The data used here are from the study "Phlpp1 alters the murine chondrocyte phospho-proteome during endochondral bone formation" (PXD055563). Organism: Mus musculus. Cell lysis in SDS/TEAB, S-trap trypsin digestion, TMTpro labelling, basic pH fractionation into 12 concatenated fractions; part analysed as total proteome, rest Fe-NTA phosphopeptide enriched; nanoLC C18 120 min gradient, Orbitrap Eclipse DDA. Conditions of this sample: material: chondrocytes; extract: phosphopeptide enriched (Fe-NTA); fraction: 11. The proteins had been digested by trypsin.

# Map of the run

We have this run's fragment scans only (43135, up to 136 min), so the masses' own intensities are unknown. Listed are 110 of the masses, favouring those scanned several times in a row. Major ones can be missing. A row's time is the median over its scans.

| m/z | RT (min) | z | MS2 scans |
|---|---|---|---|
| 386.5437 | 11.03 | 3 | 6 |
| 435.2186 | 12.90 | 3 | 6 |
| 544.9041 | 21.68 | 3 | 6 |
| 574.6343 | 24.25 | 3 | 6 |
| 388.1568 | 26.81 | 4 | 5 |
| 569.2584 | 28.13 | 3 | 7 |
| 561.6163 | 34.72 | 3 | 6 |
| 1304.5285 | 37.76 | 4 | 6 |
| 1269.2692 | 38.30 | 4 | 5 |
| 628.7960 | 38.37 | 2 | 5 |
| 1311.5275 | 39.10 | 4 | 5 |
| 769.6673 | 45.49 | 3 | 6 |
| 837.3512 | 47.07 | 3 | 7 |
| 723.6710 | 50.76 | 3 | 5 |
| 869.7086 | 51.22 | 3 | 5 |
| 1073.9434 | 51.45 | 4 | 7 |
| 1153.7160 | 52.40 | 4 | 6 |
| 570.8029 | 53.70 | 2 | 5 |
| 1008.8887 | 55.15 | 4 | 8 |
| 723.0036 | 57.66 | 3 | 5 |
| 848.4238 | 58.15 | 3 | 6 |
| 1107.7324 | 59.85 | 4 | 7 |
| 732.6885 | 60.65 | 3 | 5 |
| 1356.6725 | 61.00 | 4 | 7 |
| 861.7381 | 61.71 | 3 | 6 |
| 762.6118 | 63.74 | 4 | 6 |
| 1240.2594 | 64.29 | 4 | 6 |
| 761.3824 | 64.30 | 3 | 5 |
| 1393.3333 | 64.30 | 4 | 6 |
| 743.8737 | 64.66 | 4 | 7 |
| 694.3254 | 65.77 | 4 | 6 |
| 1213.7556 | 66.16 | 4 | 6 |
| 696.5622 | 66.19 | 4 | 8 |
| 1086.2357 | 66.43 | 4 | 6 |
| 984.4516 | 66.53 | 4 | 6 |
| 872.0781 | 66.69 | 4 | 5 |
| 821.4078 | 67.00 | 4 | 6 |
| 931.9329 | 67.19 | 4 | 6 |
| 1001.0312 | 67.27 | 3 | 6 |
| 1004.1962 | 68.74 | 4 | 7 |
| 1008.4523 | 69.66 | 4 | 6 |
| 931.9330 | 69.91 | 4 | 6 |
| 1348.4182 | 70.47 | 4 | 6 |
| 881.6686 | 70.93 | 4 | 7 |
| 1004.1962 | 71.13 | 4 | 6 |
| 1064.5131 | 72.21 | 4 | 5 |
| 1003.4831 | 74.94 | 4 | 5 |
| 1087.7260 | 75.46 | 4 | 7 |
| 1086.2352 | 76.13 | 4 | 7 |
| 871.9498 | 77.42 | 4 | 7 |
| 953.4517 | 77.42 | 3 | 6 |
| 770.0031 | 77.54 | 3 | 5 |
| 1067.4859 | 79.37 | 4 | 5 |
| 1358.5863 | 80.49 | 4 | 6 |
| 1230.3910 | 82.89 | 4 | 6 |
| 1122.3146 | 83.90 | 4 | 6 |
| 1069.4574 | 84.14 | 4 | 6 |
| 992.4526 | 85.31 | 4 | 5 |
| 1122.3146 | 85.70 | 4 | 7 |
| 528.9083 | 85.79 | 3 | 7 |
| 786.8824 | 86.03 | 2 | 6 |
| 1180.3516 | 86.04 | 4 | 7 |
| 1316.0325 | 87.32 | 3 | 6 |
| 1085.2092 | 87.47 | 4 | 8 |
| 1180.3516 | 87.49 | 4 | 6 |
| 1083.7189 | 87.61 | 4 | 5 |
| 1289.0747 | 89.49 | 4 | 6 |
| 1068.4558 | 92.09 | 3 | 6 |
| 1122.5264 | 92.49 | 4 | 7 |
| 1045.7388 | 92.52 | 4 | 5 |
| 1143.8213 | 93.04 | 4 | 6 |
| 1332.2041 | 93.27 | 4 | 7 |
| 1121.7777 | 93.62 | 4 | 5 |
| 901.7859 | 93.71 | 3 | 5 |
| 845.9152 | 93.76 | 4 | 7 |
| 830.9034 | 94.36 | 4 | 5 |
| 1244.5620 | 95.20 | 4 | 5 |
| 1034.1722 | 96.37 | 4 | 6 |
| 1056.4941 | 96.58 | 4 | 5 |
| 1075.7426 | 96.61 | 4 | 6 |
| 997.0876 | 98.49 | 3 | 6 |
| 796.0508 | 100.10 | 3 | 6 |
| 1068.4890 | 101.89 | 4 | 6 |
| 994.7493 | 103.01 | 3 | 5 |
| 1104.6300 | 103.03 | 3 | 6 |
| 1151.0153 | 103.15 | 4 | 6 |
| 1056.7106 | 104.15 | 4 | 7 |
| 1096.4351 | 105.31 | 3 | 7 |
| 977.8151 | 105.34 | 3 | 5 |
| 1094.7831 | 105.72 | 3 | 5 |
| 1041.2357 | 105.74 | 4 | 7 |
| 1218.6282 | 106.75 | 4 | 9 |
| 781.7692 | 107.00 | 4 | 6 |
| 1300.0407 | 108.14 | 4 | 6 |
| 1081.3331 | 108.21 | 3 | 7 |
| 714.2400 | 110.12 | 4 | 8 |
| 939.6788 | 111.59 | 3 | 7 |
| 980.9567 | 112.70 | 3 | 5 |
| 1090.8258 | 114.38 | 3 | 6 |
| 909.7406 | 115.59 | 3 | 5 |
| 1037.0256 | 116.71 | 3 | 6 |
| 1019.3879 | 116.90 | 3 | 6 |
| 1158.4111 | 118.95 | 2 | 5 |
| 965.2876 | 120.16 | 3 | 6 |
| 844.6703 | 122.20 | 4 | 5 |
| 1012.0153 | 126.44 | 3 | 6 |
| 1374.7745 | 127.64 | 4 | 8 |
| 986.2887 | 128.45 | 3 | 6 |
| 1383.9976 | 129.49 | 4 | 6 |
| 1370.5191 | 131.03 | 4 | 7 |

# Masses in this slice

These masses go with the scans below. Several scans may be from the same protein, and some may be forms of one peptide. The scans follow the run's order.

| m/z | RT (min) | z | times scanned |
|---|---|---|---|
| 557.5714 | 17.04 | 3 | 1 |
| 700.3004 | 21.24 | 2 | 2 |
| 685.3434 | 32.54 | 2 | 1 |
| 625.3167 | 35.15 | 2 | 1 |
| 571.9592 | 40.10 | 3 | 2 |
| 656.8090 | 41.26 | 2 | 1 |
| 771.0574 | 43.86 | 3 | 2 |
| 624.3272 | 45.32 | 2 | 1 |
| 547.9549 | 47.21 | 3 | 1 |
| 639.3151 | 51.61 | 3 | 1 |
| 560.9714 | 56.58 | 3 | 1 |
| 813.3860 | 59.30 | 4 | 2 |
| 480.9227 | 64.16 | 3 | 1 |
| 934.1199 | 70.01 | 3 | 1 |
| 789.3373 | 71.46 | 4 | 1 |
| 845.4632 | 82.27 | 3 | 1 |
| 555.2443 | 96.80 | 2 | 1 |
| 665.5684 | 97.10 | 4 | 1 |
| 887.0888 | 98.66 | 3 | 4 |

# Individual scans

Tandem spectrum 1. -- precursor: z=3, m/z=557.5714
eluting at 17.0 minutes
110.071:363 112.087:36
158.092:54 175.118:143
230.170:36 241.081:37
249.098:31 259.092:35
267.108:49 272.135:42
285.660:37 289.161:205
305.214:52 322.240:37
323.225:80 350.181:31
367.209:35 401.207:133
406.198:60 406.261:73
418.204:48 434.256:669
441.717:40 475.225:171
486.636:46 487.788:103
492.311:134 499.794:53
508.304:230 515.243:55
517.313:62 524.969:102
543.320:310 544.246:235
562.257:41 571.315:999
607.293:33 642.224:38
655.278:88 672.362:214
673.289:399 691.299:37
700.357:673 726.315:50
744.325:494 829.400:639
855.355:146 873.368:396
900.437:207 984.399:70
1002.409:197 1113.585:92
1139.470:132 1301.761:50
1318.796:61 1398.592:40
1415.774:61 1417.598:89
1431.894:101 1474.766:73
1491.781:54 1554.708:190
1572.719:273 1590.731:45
Putative peptide: [TMTpro]-EHEEAES[Phospho]GEGGR
Certainty: 99%
Ion assignments: 175.118 y1 | 289.161 y3 | 418.204 y4 | 475.225 y5 | 642.224 y6 | 434.256 b1 | 571.315 b2 | 700.357 b3 | 829.400 b4 | 900.437 b5 | 515.243 b6²⁺ | 158.092 y1-NH3 | 272.135 y3-NH3 | 544.246 y6-H3PO4 | 673.289 y7-H3PO4 | 744.325 y8-H3PO4 | 873.368 y9-H3PO4 | 1002.409 y10-H3PO4 | 1139.470 y11-H3PO4 | 406.198 b4-H2O²⁺ | 441.717 b5-H2O²⁺ | 406.261 a1 | 543.320 a2 | 672.362 a3 | 241.081 internal EE-H2O | 249.098 internal HE-H2O | 259.092 internal EE | 267.108 internal HE | 110.071 imm H | 112.087 imm R-NH3 | 305.214 cleaved tag

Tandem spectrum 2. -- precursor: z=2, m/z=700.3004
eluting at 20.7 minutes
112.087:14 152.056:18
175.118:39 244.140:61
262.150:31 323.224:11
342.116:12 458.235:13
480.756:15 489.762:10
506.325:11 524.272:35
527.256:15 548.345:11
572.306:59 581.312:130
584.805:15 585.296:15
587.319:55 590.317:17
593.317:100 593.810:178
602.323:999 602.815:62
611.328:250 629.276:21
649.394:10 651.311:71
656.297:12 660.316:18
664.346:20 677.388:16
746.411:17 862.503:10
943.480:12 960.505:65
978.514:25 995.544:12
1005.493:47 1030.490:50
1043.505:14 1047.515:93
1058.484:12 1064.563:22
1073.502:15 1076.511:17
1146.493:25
Putative peptide: [TMTpro]-SRES[Phospho]VDS[Phospho]R
Certainty: 90%
Ion assignments: 175.118 y1 | 342.116 y2 | 548.345 b2 | 677.388 b3 | 1058.484 b6 | 244.140 y2-H3PO4 | 458.235 y4-H3PO4 | 746.411 b4-H3PO4 | 960.505 b6-H3PO4 | 480.756 b6-H3PO4²⁺ | 649.394 a3 | 1030.490 a6 | 651.311 prec-H3PO4²⁺ | 112.087 imm R-NH3

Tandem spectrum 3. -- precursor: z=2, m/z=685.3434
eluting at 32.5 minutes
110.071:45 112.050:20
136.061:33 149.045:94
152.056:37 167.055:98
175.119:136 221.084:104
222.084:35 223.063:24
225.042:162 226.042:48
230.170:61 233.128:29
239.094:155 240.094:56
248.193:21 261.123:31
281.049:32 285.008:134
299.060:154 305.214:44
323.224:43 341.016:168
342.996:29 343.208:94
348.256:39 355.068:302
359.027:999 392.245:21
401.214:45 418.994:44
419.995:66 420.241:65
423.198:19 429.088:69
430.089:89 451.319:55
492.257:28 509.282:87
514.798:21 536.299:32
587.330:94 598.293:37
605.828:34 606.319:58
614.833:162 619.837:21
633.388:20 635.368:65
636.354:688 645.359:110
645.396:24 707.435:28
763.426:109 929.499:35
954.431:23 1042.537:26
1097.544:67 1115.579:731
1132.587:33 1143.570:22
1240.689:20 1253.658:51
Putative peptide: [TMTpro]-SSGVQPS[Phospho]PAR
Certainty: 99%
Ion assignments: 175.119 y1 | 343.208 y3 | 392.245 b1 | 536.299 b3 | 635.368 b4 | 763.426 b5 | 509.282 y5-H3PO4 | 929.499 b7-H3PO4 | 636.354 prec-H3PO4²⁺ | 305.214 cleaved tag

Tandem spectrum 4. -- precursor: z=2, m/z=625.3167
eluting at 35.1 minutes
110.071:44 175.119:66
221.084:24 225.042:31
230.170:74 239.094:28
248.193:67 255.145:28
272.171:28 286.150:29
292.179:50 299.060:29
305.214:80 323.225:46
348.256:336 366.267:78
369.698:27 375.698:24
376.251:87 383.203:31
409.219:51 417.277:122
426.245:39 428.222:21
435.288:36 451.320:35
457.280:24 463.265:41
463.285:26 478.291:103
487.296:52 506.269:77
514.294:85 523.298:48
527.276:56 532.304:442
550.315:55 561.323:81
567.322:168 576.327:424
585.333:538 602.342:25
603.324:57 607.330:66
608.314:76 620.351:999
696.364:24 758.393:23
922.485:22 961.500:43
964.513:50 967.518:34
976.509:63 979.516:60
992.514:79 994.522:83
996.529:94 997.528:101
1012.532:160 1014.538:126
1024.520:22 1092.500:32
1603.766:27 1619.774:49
Putative peptide: [TMTpro]-ASS[Phospho]PPPGPR
Certainty: 99%
Ion assignments: 175.119 y1 | 272.171 y2 | 426.245 y4 | 523.298 y5 | 620.351 y6 | 376.251 b1 | 463.285 b2 | 255.145 y2-NH3 | 409.219 y4-NH3 | 506.269 y5-NH3 | 603.324 y6-NH3 | 532.304 b3-H3PO4 | 348.256 a1 | 435.288 a2 | 576.327 prec-H3PO4²⁺ | 305.214 cleaved tag

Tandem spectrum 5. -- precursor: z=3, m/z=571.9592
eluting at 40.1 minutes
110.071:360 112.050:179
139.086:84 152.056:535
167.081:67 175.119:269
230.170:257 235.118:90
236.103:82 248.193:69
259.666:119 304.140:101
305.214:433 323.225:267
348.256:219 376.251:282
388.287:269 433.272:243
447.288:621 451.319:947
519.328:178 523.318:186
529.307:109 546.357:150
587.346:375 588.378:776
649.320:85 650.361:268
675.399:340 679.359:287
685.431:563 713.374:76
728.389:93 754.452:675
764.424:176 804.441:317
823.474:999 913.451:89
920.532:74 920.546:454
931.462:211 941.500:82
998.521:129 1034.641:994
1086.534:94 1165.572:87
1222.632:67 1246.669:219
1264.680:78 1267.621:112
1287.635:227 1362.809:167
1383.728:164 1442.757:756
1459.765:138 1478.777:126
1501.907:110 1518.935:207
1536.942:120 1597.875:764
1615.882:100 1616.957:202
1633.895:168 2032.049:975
Putative peptide: [TMTpro]-AAAC[Carbamidomethyl]PSS[Phospho]PHK[TMTpro]
Certainty: 95%
Ion assignments: 451.319 y1 | 588.378 y2 | 685.431 y3 | 376.251 b1 | 447.288 b2 | 754.452 y4-H3PO4 | 931.462 b7-H3PO4 | 1165.572 b9-H3PO4 | 348.256 a1 | 110.071 imm H | 305.214 cleaved tag

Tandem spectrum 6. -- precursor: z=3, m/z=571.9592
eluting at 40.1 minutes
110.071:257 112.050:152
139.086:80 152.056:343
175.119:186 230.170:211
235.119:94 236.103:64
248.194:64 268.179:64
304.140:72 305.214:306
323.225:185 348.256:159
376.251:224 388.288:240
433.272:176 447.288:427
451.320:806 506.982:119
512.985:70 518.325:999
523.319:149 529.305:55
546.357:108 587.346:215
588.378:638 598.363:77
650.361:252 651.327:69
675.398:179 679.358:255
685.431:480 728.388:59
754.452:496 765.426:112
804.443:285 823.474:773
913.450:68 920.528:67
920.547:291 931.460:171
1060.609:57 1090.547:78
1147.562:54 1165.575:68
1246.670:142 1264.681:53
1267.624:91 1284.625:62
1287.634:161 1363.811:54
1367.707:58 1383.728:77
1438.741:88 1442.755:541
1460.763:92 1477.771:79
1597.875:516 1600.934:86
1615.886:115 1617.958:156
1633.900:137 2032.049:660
Same precursor as scan 5 and at about the same time. Recurring here: scan 5's b1, b2, y1, y2 and y3.
Putative peptide: [TMTpro]-AAAC[Carbamidomethyl]PSS[Phospho]PHK[TMTpro]
Certainty: 95%
Alternatives: [TMTpro]-AAAC[Carbamidomethyl]PS[Phospho]SPHK[TMTpro] 5%
Positional isomers that this scan does not fully resolve.
Ion assignments under the best match: 451.320 y1 | 588.378 y2 | 685.431 y3 | 376.251 b1 | 447.288 b2 | 518.325 b3 | 754.452 y4-H3PO4 | 931.460 b7-H3PO4 | 1165.575 b9-H3PO4 | 348.256 a1 | 110.071 imm H | 305.214 cleaved tag

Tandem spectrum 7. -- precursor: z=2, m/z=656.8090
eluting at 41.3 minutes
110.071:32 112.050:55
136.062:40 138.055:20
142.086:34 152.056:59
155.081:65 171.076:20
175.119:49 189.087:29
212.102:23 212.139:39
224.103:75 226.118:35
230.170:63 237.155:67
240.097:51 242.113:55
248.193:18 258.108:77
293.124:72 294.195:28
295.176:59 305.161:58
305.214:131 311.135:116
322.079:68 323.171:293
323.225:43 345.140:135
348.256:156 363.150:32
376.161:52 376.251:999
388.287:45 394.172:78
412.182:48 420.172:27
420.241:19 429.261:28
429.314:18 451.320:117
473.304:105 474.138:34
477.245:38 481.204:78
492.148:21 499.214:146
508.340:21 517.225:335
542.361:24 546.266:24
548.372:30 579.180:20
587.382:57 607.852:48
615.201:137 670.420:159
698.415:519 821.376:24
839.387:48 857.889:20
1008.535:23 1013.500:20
Putative peptide: [TMTpro]-APPQPGSS[Phospho]TS
Certainty: 30%
Alternatives: [TMTpro]-APPQPGSSTS[Phospho] 30%; [TMTpro]-APPQPGS[Phospho]STS 20%; [TMTpro]-APPQPGSST[Phospho]S 15%
Positional isomers that this scan does not fully resolve.
Ion assignments under the best match: 615.201 y6 | 376.251 b1 | 473.304 b2 | 698.415 b4 | 189.087 y2-H2O | 363.150 y4-H3PO4 | 420.172 y5-H3PO4 | 517.225 y6-H3PO4 | 839.387 y9-H3PO4 | 1008.535 b8-H3PO4 | 348.256 a1 | 542.361 a3 | 670.420 a4 | 155.081 internal PG | 224.103 internal PGS-H2O | 226.118 internal PQ | 242.113 internal PGS | 323.171 internal PPQ | 477.245 internal PPQPG | 305.214 cleaved tag

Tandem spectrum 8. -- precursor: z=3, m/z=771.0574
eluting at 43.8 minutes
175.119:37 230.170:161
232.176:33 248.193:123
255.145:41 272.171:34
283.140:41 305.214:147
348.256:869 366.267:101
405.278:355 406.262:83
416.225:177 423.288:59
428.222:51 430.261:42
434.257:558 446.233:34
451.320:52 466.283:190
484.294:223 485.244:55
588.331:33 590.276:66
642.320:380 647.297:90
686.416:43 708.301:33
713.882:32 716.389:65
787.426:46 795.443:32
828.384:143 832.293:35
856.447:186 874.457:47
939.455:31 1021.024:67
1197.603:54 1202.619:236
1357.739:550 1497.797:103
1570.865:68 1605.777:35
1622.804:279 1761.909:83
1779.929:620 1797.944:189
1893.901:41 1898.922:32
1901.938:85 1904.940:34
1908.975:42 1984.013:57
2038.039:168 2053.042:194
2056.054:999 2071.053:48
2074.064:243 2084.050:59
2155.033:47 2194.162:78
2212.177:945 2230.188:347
Putative peptide: [TMTpro]-EPGQAS[Phospho]PK[TMTpro]GEPESGPR
Certainty: 99%
Ion assignments: 175.119 y1 | 272.171 y2 | 416.225 y4 | 642.320 y6 | 828.384 y8 | 1357.739 y10 | 939.455 y15²⁺ | 434.257 b1 | 588.331 b3 | 716.389 b4 | 787.426 b5 | 255.145 y2-NH3 | 713.882 y11-H3PO4²⁺ | 1497.797 y12-H3PO4 | 1779.929 y15-H3PO4 | 856.447 b6-H3PO4 | 406.262 a1 | 283.140 internal PGQ | 305.214 cleaved tag

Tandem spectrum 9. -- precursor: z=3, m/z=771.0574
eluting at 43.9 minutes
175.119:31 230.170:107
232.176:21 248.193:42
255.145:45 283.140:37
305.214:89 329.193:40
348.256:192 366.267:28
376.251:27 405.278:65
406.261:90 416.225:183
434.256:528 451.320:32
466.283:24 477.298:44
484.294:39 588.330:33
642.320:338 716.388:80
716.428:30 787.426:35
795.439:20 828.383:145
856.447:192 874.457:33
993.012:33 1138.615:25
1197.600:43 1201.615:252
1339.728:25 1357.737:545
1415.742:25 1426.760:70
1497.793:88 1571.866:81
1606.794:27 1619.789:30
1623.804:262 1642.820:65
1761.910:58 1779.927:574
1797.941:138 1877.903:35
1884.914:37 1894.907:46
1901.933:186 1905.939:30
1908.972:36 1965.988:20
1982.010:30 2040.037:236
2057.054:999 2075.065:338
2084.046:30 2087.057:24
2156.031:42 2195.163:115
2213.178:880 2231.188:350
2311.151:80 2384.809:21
Same precursor as scan 8 and at about the same time. Recurring here: scan 8's b3, b4, b5, y1, y4, y6, y8 and y10.
Putative peptide: [TMTpro]-EPGQAS[Phospho]PK[TMTpro]GEPESGPR
Certainty: 99%
Ion assignments: 175.119 y1 | 329.193 y3 | 416.225 y4 | 642.320 y6 | 828.383 y8 | 1357.737 y10 | 1877.903 y15 | 434.256 b1 | 588.330 b3 | 716.388 b4 | 787.426 b5 | 255.145 y2-NH3 | 1339.728 y10-H2O | 1426.760 y11-H3PO4 | 1497.793 y12-H3PO4 | 1779.927 y15-H3PO4 | 856.447 b6-H3PO4 | 1571.866 b10-H3PO4 | 406.261 a1 | 2311.151 prec | 283.140 internal PGQ | 716.428 internal PK[TMTpro]GE | 305.214 cleaved tag

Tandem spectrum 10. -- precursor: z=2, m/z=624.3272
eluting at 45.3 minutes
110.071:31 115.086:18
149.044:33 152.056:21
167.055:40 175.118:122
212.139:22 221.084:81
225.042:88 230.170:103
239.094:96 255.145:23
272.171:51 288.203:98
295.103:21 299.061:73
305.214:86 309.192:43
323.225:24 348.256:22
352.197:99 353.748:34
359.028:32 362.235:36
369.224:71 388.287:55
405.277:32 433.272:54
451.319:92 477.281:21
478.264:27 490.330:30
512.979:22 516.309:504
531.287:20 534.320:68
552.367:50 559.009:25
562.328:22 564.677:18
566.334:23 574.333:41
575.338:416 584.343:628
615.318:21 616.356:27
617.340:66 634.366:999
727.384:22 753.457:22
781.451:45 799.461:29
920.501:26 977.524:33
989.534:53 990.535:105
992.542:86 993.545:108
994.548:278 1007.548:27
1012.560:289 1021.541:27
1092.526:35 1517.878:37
Putative peptide: [TMTpro]-GAT[Phospho]PPAPPR
Certainty: 99%
Ion assignments: 175.118 y1 | 272.171 y2 | 369.224 y3 | 634.366 y6 | 362.235 b1 | 433.272 b2 | 255.145 y2-NH3 | 352.197 y3-NH3 | 617.340 y6-NH3 | 516.309 b3-H3PO4 | 781.451 b6-H3PO4 | 405.277 a2 | 575.338 prec-H3PO4²⁺ | 615.318 prec-H2O²⁺ | 305.214 cleaved tag

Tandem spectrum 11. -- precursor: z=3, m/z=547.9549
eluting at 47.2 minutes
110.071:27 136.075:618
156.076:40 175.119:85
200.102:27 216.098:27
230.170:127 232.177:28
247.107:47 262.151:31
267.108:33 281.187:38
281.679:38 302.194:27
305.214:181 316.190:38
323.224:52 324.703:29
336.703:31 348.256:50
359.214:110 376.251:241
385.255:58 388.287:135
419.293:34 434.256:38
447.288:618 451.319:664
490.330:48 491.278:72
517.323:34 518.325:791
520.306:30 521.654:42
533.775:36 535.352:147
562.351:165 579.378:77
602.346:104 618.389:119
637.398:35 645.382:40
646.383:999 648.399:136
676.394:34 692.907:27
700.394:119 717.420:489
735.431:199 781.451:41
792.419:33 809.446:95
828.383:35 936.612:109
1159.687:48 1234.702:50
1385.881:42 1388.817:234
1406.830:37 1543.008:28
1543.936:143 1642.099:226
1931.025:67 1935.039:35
Putative peptide: [TMTpro]-AAAQYSS[Phospho]QK[TMTpro]
Certainty: 95%
Ion assignments: 451.319 y1 | 579.378 y2 | 376.251 b1 | 447.288 b2 | 518.325 b3 | 646.383 b4 | 809.446 b5 | 562.351 y2-NH3 | 281.679 y2-NH3²⁺ | 648.399 y3-H3PO4 | 324.703 y3-H3PO4²⁺ | 735.431 y4-H3PO4 | 792.419 b5-NH3 | 348.256 a1 | 419.293 a2 | 490.330 a3 | 618.389 a4 | 781.451 a5 | 200.102 internal AQ | 136.075 imm Y | 305.214 cleaved tag

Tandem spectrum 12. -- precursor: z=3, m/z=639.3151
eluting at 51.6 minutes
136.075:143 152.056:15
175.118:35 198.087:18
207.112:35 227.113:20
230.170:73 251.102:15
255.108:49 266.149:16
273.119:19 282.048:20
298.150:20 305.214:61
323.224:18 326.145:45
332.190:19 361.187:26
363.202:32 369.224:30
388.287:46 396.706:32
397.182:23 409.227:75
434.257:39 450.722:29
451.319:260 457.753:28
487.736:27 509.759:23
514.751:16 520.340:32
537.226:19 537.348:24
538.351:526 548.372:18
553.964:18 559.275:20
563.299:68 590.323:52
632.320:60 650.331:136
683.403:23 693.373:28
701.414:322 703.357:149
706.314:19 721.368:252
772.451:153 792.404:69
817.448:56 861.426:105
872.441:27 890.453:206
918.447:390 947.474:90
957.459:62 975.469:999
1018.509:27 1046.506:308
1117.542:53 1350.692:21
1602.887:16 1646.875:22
Putative peptide: [TMTpro]-EESAAS[Phospho]GGAAYSK[TMTpro]
Certainty: 99%
Ion assignments: 451.319 y1 | 538.351 y2 | 701.414 y3 | 772.451 y4 | 434.257 b1 | 563.299 b2 | 650.331 b3 | 721.368 b4 | 792.404 b5 | 520.340 y2-H2O | 683.403 y3-H2O | 632.320 b3-H2O | 703.357 b4-H2O | 861.426 b6-H3PO4 | 918.447 b7-H3PO4 | 975.469 b8-H3PO4 | 1046.506 b9-H3PO4 | 1117.542 b10-H3PO4 | 693.373 a4 | 251.102 internal YS | 282.048 internal S[Phospho]GG | 136.075 imm Y | 305.214 cleaved tag

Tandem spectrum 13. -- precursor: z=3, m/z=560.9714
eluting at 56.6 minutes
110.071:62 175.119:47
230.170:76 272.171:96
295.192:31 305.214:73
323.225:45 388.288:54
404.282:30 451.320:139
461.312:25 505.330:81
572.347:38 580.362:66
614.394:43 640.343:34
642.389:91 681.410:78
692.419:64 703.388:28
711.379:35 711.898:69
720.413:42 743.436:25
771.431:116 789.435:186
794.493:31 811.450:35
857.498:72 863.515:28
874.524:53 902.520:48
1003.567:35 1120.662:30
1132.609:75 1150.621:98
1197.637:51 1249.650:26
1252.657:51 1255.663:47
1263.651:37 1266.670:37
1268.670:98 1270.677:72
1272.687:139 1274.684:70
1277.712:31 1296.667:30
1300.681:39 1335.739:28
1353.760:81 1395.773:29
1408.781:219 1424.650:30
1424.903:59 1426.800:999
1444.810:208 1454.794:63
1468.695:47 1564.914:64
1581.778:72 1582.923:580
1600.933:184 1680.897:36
Putative peptide: [TMTpro]-RQMS[Phospho]LTEK[TMTpro]
Certainty: 99%
Ion assignments: 451.320 y1 | 580.362 y2 | 681.410 y3 | 794.493 y4 | 461.312 b1 | 295.192 b2²⁺ | 720.413 b3 | 863.515 y5-H3PO4 | 572.347 b2-NH3 | 703.388 b3-NH3 | 789.435 b4-H3PO4 | 902.520 b5-H3PO4 | 1003.567 b6-H3PO4 | 1132.609 b7-H3PO4 | 692.419 a3 | 1680.897 prec | 305.214 cleaved tag

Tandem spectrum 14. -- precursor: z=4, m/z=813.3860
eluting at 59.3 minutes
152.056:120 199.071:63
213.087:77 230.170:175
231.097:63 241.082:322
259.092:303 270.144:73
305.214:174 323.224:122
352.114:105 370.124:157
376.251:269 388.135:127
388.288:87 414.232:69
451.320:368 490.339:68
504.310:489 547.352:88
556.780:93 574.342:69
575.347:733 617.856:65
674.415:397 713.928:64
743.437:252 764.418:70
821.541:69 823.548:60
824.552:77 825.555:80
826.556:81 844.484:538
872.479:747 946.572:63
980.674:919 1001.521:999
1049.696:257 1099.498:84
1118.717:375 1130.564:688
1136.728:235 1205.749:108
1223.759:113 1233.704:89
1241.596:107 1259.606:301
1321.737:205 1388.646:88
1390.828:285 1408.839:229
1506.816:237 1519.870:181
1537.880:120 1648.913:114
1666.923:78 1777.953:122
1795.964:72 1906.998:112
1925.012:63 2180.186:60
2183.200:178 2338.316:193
Putative peptide: [TMTpro]-AQAVS[Phospho]EEEEEEEGQSSS[Phospho]PK[TMTpro]K[TMTpro]
Certainty: 99%
Ion assignments: 451.320 y1 | 980.674 y3 | 574.342 y4²⁺ | 617.856 y5²⁺ | 1321.737 y6 | 1506.816 y8 | 376.251 b1 | 504.310 b2 | 575.347 b3 | 674.415 b4 | 1099.498 b7 | 1049.696 y4-H3PO4 | 1136.728 y5-H3PO4 | 1223.759 y6-H3PO4 | 1408.839 y8-H3PO4 | 1537.880 y9-H3PO4 | 1666.923 y10-H3PO4 | 1795.964 y11-H3PO4 | 1925.012 y12-H3PO4 | 743.437 b5-H3PO4 | 872.479 b6-H3PO4 | 1001.521 b7-H3PO4 | 1130.564 b8-H3PO4 | 1259.606 b9-H3PO4 | 1388.646 b10-H3PO4 | 547.352 a3 | 231.097 internal EE-CO | 241.082 internal EE-H2O | 259.092 internal EE | 370.124 internal EEE-H2O | 388.135 internal EEE | 305.214 cleaved tag

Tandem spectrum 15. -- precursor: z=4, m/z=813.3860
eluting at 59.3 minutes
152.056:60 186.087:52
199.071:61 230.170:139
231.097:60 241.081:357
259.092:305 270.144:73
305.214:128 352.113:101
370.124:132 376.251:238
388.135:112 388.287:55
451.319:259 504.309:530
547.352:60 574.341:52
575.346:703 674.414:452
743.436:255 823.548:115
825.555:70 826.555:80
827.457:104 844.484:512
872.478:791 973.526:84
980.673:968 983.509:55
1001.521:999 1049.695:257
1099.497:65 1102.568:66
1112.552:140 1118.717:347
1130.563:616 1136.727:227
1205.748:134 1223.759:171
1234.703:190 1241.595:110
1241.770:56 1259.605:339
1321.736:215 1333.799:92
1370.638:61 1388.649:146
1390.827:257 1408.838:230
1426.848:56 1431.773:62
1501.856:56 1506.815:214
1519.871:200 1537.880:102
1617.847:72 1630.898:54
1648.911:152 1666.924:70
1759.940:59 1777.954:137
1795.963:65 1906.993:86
The same precursor as scan 14 and at about the same time. Recurring here: scan 14's b3, b4, b7, y1, y3, y4²⁺, y6 and y8.
Putative peptide: [TMTpro]-AQAVS[Phospho]EEEEEEEGQSSS[Phospho]PK[TMTpro]K[TMTpro]
Certainty: 99%
Ion assignments: 451.319 y1 | 980.673 y3 | 574.341 y4²⁺ | 1234.703 y5 | 1321.736 y6 | 1506.815 y8 | 376.251 b1 | 504.309 b2 | 575.346 b3 | 674.414 b4 | 1099.497 b7 | 1049.695 y4-H3PO4 | 1136.727 y5-H3PO4 | 1223.759 y6-H3PO4 | 1431.773 y7-H2O | 1408.838 y8-H3PO4 | 1537.880 y9-H3PO4 | 1617.847 y9-H2O | 1666.924 y10-H3PO4 | 1795.963 y11-H3PO4 | 743.436 b5-H3PO4 | 872.478 b6-H3PO4 | 1001.521 b7-H3PO4 | 1130.563 b8-H3PO4 | 1259.605 b9-H3PO4 | 1388.649 b10-H3PO4 | 547.352 a3 | 186.087 internal GQ | 231.097 internal EE-CO | 241.081 internal EE-H2O | 259.092 internal EE | 370.124 internal EEE-H2O | 388.135 internal EEE | 305.214 cleaved tag

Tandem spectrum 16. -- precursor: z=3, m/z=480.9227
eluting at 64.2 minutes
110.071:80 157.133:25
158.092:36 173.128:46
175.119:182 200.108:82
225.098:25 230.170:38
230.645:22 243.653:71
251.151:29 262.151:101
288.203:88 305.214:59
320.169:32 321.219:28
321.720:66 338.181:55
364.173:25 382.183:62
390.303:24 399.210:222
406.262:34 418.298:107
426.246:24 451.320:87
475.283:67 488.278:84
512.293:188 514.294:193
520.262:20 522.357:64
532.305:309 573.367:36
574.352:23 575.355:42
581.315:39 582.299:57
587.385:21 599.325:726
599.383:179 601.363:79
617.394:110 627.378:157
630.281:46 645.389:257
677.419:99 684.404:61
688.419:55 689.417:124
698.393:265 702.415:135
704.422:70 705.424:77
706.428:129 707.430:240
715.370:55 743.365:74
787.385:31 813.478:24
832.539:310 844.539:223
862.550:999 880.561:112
Putative peptide: [TMTpro]-TS[Phospho]GLVSLHSR
Certainty: 95%
Ion assignments: 175.119 y1 | 262.151 y2 | 399.210 y3 | 200.108 y3²⁺ | 512.293 y4 | 599.325 y5 | 698.393 y6 | 406.262 b1 | 630.281 b3 | 743.365 b4 | 158.092 y1-NH3 | 382.183 y3-NH3 | 581.315 y5-H2O | 582.299 y5-NH3 | 475.283 b2-H3PO4 | 532.305 b3-H3PO4 | 645.389 b4-H3PO4 | 715.370 a4 | 320.169 internal SLH-H2O | 338.181 internal SLH | 110.071 imm H | 305.214 cleaved tag

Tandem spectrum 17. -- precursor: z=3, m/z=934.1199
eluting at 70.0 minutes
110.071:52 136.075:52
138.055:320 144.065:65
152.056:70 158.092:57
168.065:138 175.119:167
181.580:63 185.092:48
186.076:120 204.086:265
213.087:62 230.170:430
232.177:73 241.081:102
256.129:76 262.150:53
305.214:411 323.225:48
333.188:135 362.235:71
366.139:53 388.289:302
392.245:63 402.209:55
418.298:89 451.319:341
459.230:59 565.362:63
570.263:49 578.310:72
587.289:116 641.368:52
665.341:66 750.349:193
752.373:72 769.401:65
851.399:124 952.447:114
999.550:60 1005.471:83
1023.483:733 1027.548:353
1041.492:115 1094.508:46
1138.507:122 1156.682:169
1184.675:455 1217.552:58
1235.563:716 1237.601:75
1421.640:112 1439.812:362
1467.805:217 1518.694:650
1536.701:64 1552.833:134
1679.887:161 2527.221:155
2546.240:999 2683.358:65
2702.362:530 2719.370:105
Putative peptide: [TMTpro]-GSESSK[TMTpro]PWPDATTYGAGS[Phospho]ASR
Certainty: 99%
Ion assignments: 175.119 y1 | 262.150 y2 | 333.188 y3 | 362.235 b1 | 578.310 b3 | 665.341 b4 | 752.373 b5 | 1184.675 b6 | 641.368 b7²⁺ | 1467.805 b8 | 1679.887 b10 | 158.092 y1-NH3 | 402.209 y4-H3PO4 | 459.230 y5-H3PO4 | 587.289 y7-H3PO4 | 750.349 y8-H3PO4 | 851.399 y9-H3PO4 | 952.447 y10-H3PO4 | 1023.483 y11-H3PO4 | 1138.507 y12-H3PO4 | 1235.563 y13-H3PO4 | 1421.640 y14-H3PO4 | 1518.694 y15-H3PO4 | 1156.682 a6 | 1439.812 a8 | 185.092 internal PD-CO | 213.087 internal PD | 136.075 imm Y | 305.214 cleaved tag

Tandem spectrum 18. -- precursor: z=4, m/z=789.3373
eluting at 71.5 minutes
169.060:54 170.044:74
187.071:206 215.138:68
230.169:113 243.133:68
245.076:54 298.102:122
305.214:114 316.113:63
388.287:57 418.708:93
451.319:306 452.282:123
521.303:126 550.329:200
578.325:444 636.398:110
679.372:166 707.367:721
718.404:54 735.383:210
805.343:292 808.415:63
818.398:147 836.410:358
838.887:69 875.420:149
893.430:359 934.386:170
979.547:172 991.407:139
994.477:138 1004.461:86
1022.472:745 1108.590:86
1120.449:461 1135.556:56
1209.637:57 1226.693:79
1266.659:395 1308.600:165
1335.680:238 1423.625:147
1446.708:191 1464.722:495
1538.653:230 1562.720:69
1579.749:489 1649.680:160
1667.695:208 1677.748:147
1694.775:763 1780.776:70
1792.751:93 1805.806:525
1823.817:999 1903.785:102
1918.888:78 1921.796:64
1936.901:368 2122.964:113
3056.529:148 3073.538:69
Putative peptide: [TMTpro]-FS[Phospho]GEEGEIEDDES[Phospho]GTENREEK[TMTpro]
Certainty: 99%
Ion assignments: 451.319 y1 | 979.547 y5 | 1108.590 y6 | 1209.637 y7 | 1266.659 y8 | 1792.751 y12 | 1921.796 y13 | 452.282 b1 | 805.343 b4 | 934.386 b5 | 991.407 b6 | 1120.449 b7 | 1335.680 y9-H3PO4 | 1464.722 y10-H3PO4 | 1579.749 y11-H3PO4 | 1694.775 y12-H3PO4 | 1823.817 y13-H3PO4 | 1903.785 y13-H2O | 1936.901 y14-H3PO4 | 2122.964 y16-H3PO4 | 521.303 b2-H3PO4 | 578.325 b3-H3PO4 | 707.367 b4-H3PO4 | 836.410 b5-H3PO4 | 893.430 b6-H3PO4 | 1022.472 b7-H3PO4 | 1135.556 b8-H3PO4 | 169.060 internal GE-H2O | 187.071 internal GE | 215.138 internal EI-CO | 243.133 internal EI | 245.076 internal ED | 298.102 internal GEE-H2O | 316.113 internal GEE | 305.214 cleaved tag

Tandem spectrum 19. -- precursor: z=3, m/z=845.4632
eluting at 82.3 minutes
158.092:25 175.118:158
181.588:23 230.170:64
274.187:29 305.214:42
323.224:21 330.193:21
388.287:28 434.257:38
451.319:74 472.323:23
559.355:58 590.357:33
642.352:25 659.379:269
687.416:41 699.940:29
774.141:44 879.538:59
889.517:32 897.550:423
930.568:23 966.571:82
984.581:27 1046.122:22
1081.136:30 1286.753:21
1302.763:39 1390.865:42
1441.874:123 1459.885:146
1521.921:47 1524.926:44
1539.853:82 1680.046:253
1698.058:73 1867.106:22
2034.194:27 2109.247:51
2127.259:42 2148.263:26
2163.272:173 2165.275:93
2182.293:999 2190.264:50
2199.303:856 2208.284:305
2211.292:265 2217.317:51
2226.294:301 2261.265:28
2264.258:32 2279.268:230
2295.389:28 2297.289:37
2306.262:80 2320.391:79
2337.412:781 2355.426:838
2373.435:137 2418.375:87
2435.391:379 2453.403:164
Putative peptide: [TMTpro]-ERS[Phospho]PALK[TMTpro]S[Phospho]PLQSVVVR
Certainty: 99%
Ion assignments: 175.118 y1 | 274.187 y2 | 472.323 y4 | 559.355 y5 | 687.416 y6 | 897.550 y8 | 889.517 y13²⁺ | 434.257 b1 | 590.357 b2 | 158.092 y1-NH3 | 879.538 y8-H2O | 966.571 y9-H3PO4 | 699.940 y10-H3PO4²⁺ | 1680.046 y13-H3PO4 | 659.379 b3-H3PO4 | 330.193 b3-H3PO4²⁺ | 1539.853 b8-H3PO4 | 305.214 cleaved tag

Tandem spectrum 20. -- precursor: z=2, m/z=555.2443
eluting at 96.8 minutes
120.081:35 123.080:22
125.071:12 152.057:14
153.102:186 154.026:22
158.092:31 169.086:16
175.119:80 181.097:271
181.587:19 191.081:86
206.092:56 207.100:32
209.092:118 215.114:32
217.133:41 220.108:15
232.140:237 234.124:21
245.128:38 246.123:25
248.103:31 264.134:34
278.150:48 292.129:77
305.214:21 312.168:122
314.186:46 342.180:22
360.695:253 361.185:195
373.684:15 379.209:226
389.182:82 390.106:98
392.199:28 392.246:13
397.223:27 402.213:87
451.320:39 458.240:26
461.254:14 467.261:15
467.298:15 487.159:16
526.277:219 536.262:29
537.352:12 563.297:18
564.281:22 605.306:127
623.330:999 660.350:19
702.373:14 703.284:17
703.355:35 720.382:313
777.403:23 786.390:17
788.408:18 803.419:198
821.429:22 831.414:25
Putative peptide: unidentified

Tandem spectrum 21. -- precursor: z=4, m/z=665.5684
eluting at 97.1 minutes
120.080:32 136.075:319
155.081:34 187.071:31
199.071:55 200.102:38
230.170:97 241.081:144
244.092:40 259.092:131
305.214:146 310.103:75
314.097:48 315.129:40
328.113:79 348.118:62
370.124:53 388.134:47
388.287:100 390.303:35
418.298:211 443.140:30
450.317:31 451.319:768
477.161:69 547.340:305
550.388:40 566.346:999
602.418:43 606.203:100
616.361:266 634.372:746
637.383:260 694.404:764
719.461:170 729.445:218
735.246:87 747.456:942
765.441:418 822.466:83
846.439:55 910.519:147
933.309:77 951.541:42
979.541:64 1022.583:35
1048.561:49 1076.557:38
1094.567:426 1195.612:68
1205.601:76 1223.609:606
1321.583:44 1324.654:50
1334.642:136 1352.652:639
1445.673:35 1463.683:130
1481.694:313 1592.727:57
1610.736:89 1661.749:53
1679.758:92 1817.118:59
Putative peptide: [TMTpro]-LESLYS[Phospho]DEEEESVAGADK[TMTpro]
Certainty: 99%
Ion assignments: 451.319 y1 | 566.346 y2 | 637.383 y3 | 694.404 y4 | 765.441 y5 | 951.541 y7 | 418.298 b1 | 547.340 b2 | 634.372 b3 | 747.456 b4 | 910.519 b5 | 1321.583 b8 | 616.361 b3-H2O | 729.445 b4-H2O | 979.541 b6-H3PO4 | 1094.567 b7-H3PO4 | 1223.609 b8-H3PO4 | 1352.652 b9-H3PO4 | 1481.694 b10-H3PO4 | 1610.736 b11-H3PO4 | 390.303 a1 | 719.461 a4 | 187.071 internal AD | 200.102 internal AGA | 241.081 internal EE-H2O | 244.092 internal GAD | 259.092 internal EE | 315.129 internal AGAD | 370.124 internal EEE-H2O | 388.134 internal EEE | 136.075 imm Y | 305.214 cleaved tag

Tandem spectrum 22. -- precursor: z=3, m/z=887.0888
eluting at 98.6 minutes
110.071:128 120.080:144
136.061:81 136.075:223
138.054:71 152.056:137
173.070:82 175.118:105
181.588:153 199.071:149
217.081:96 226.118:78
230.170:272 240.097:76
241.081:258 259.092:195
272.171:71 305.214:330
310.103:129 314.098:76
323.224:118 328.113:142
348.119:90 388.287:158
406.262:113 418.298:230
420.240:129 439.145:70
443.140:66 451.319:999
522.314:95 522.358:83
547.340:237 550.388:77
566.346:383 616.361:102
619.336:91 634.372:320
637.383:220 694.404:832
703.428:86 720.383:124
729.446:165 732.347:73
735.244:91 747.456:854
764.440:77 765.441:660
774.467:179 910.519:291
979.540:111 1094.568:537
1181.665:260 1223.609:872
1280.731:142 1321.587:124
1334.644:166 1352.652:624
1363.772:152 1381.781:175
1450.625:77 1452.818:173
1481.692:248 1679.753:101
The same neutral mass as scan 21, at another charge, but 2 min later. Shared peaks include that scan's b4, b5, b8, y1, y2, y3, y4 and y5.
Putative peptide: [TMTpro]-LESLYS[Phospho]DEEEESVAGADK[TMTpro]
Certainty: 99%
Ion assignments: 451.319 y1 | 566.346 y2 | 637.383 y3 | 694.404 y4 | 765.441 y5 | 418.298 b1 | 547.340 b2 | 634.372 b3 | 747.456 b4 | 910.519 b5 | 1321.587 b8 | 1450.625 b9 | 616.361 b3-H2O | 729.446 b4-H2O | 979.540 b6-H3PO4 | 1094.568 b7-H3PO4 | 1223.609 b8-H3PO4 | 1352.652 b9-H3PO4 | 1481.692 b10-H3PO4 | 199.071 internal ES-H2O | 217.081 internal ES | 241.081 internal EE-H2O | 259.092 internal EE | 136.075 imm Y | 305.214 cleaved tag

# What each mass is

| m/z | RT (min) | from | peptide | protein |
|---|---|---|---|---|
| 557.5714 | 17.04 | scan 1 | [TMTpro]-EHEEAES[Phospho]GEGGR | Slc12a4 |
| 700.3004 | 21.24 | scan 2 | [TMTpro]-SRES[Phospho]VDS[Phospho]R | Thrap3 |
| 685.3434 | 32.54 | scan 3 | [TMTpro]-SSGVQPS[Phospho]PAR | Dab2ip |
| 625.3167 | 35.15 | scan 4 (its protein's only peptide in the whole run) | [TMTpro]-ASS[Phospho]PPPGPR | Cd99 (rests on one peptide) |
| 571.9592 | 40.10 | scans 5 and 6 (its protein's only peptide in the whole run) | [TMTpro]-AAAC[Carbamidomethyl]PSS[Phospho]PHK[TMTpro] | Srgap3 (rests on one peptide) |
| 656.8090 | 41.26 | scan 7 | [TMTpro]-APPQPGSS[Phospho]TS (site uncertain) | Ddx24 |
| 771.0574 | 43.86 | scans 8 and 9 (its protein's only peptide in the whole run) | [TMTpro]-EPGQAS[Phospho]PK[TMTpro]GEPESGPR | Trmt44 (rests on one peptide) |
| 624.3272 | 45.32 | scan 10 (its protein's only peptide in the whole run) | [TMTpro]-GAT[Phospho]PPAPPR | Samd1 (rests on one peptide) |
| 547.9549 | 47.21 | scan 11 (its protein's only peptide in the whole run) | [TMTpro]-AAAQYSS[Phospho]QK[TMTpro] | Pkp2 (rests on one peptide) |
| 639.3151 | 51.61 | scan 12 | [TMTpro]-EESAAS[Phospho]GGAAYSK[TMTpro] | Thrap3 |
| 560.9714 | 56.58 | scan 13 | [TMTpro]-RQMS[Phospho]LTEK[TMTpro] | Dab2ip |
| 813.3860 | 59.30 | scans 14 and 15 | [TMTpro]-AQAVS[Phospho]EEEEEEEGQSSS[Phospho]PK[TMTpro]K[TMTpro] | Ddx24 |
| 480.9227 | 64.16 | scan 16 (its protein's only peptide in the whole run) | [TMTpro]-TS[Phospho]GLVSLHSR | Prkg2 (rests on one peptide) |
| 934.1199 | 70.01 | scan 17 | [TMTpro]-GSESSK[TMTpro]PWPDATTYGAGS[Phospho]ASR | Thrap3 |
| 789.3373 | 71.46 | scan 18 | [TMTpro]-FS[Phospho]GEEGEIEDDES[Phospho]GTENREEK[TMTpro] | Thrap3 |
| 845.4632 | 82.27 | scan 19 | [TMTpro]-ERS[Phospho]PALK[TMTpro]S[Phospho]PLQSVVVR | Thrap3 |
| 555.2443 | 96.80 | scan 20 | no label | - |
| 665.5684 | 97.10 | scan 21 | [TMTpro]-LESLYS[Phospho]DEEEESVAGADK[TMTpro] | Slc12a4 |
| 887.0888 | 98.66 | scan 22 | [TMTpro]-LESLYS[Phospho]DEEEESVAGADK[TMTpro] | Slc12a4 |

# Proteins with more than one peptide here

- Scans 1, 21 and 22: 2 peptides of Solute carrier family 12 member 4 (Slc12a4, Q9JIS8). These scans cover residues 98-109 and 962-979 of its 1085 residues.
- Scans 2, 12, 17, 18 and 19: 5 peptides of Thyroid hormone receptor-associated protein 3 (Thrap3, Q569Z6). These scans cover residues 216-236, 246-261, 334-346, 734-741 and 923-943 of its 951 residues.
- Scans 3 and 13: 2 peptides of Disabled homolog 2-interacting protein (Dab2ip, Q3UHC7). These scans cover residues 716-725 and 892-899 of its 1189 residues.
- Scans 7, 14 and 15: 2 peptides of ATP-dependent RNA helicase DDX24 (Ddx24, Q9ESV0). These scans cover residues 76-95 and 848-857 of its 857 residues.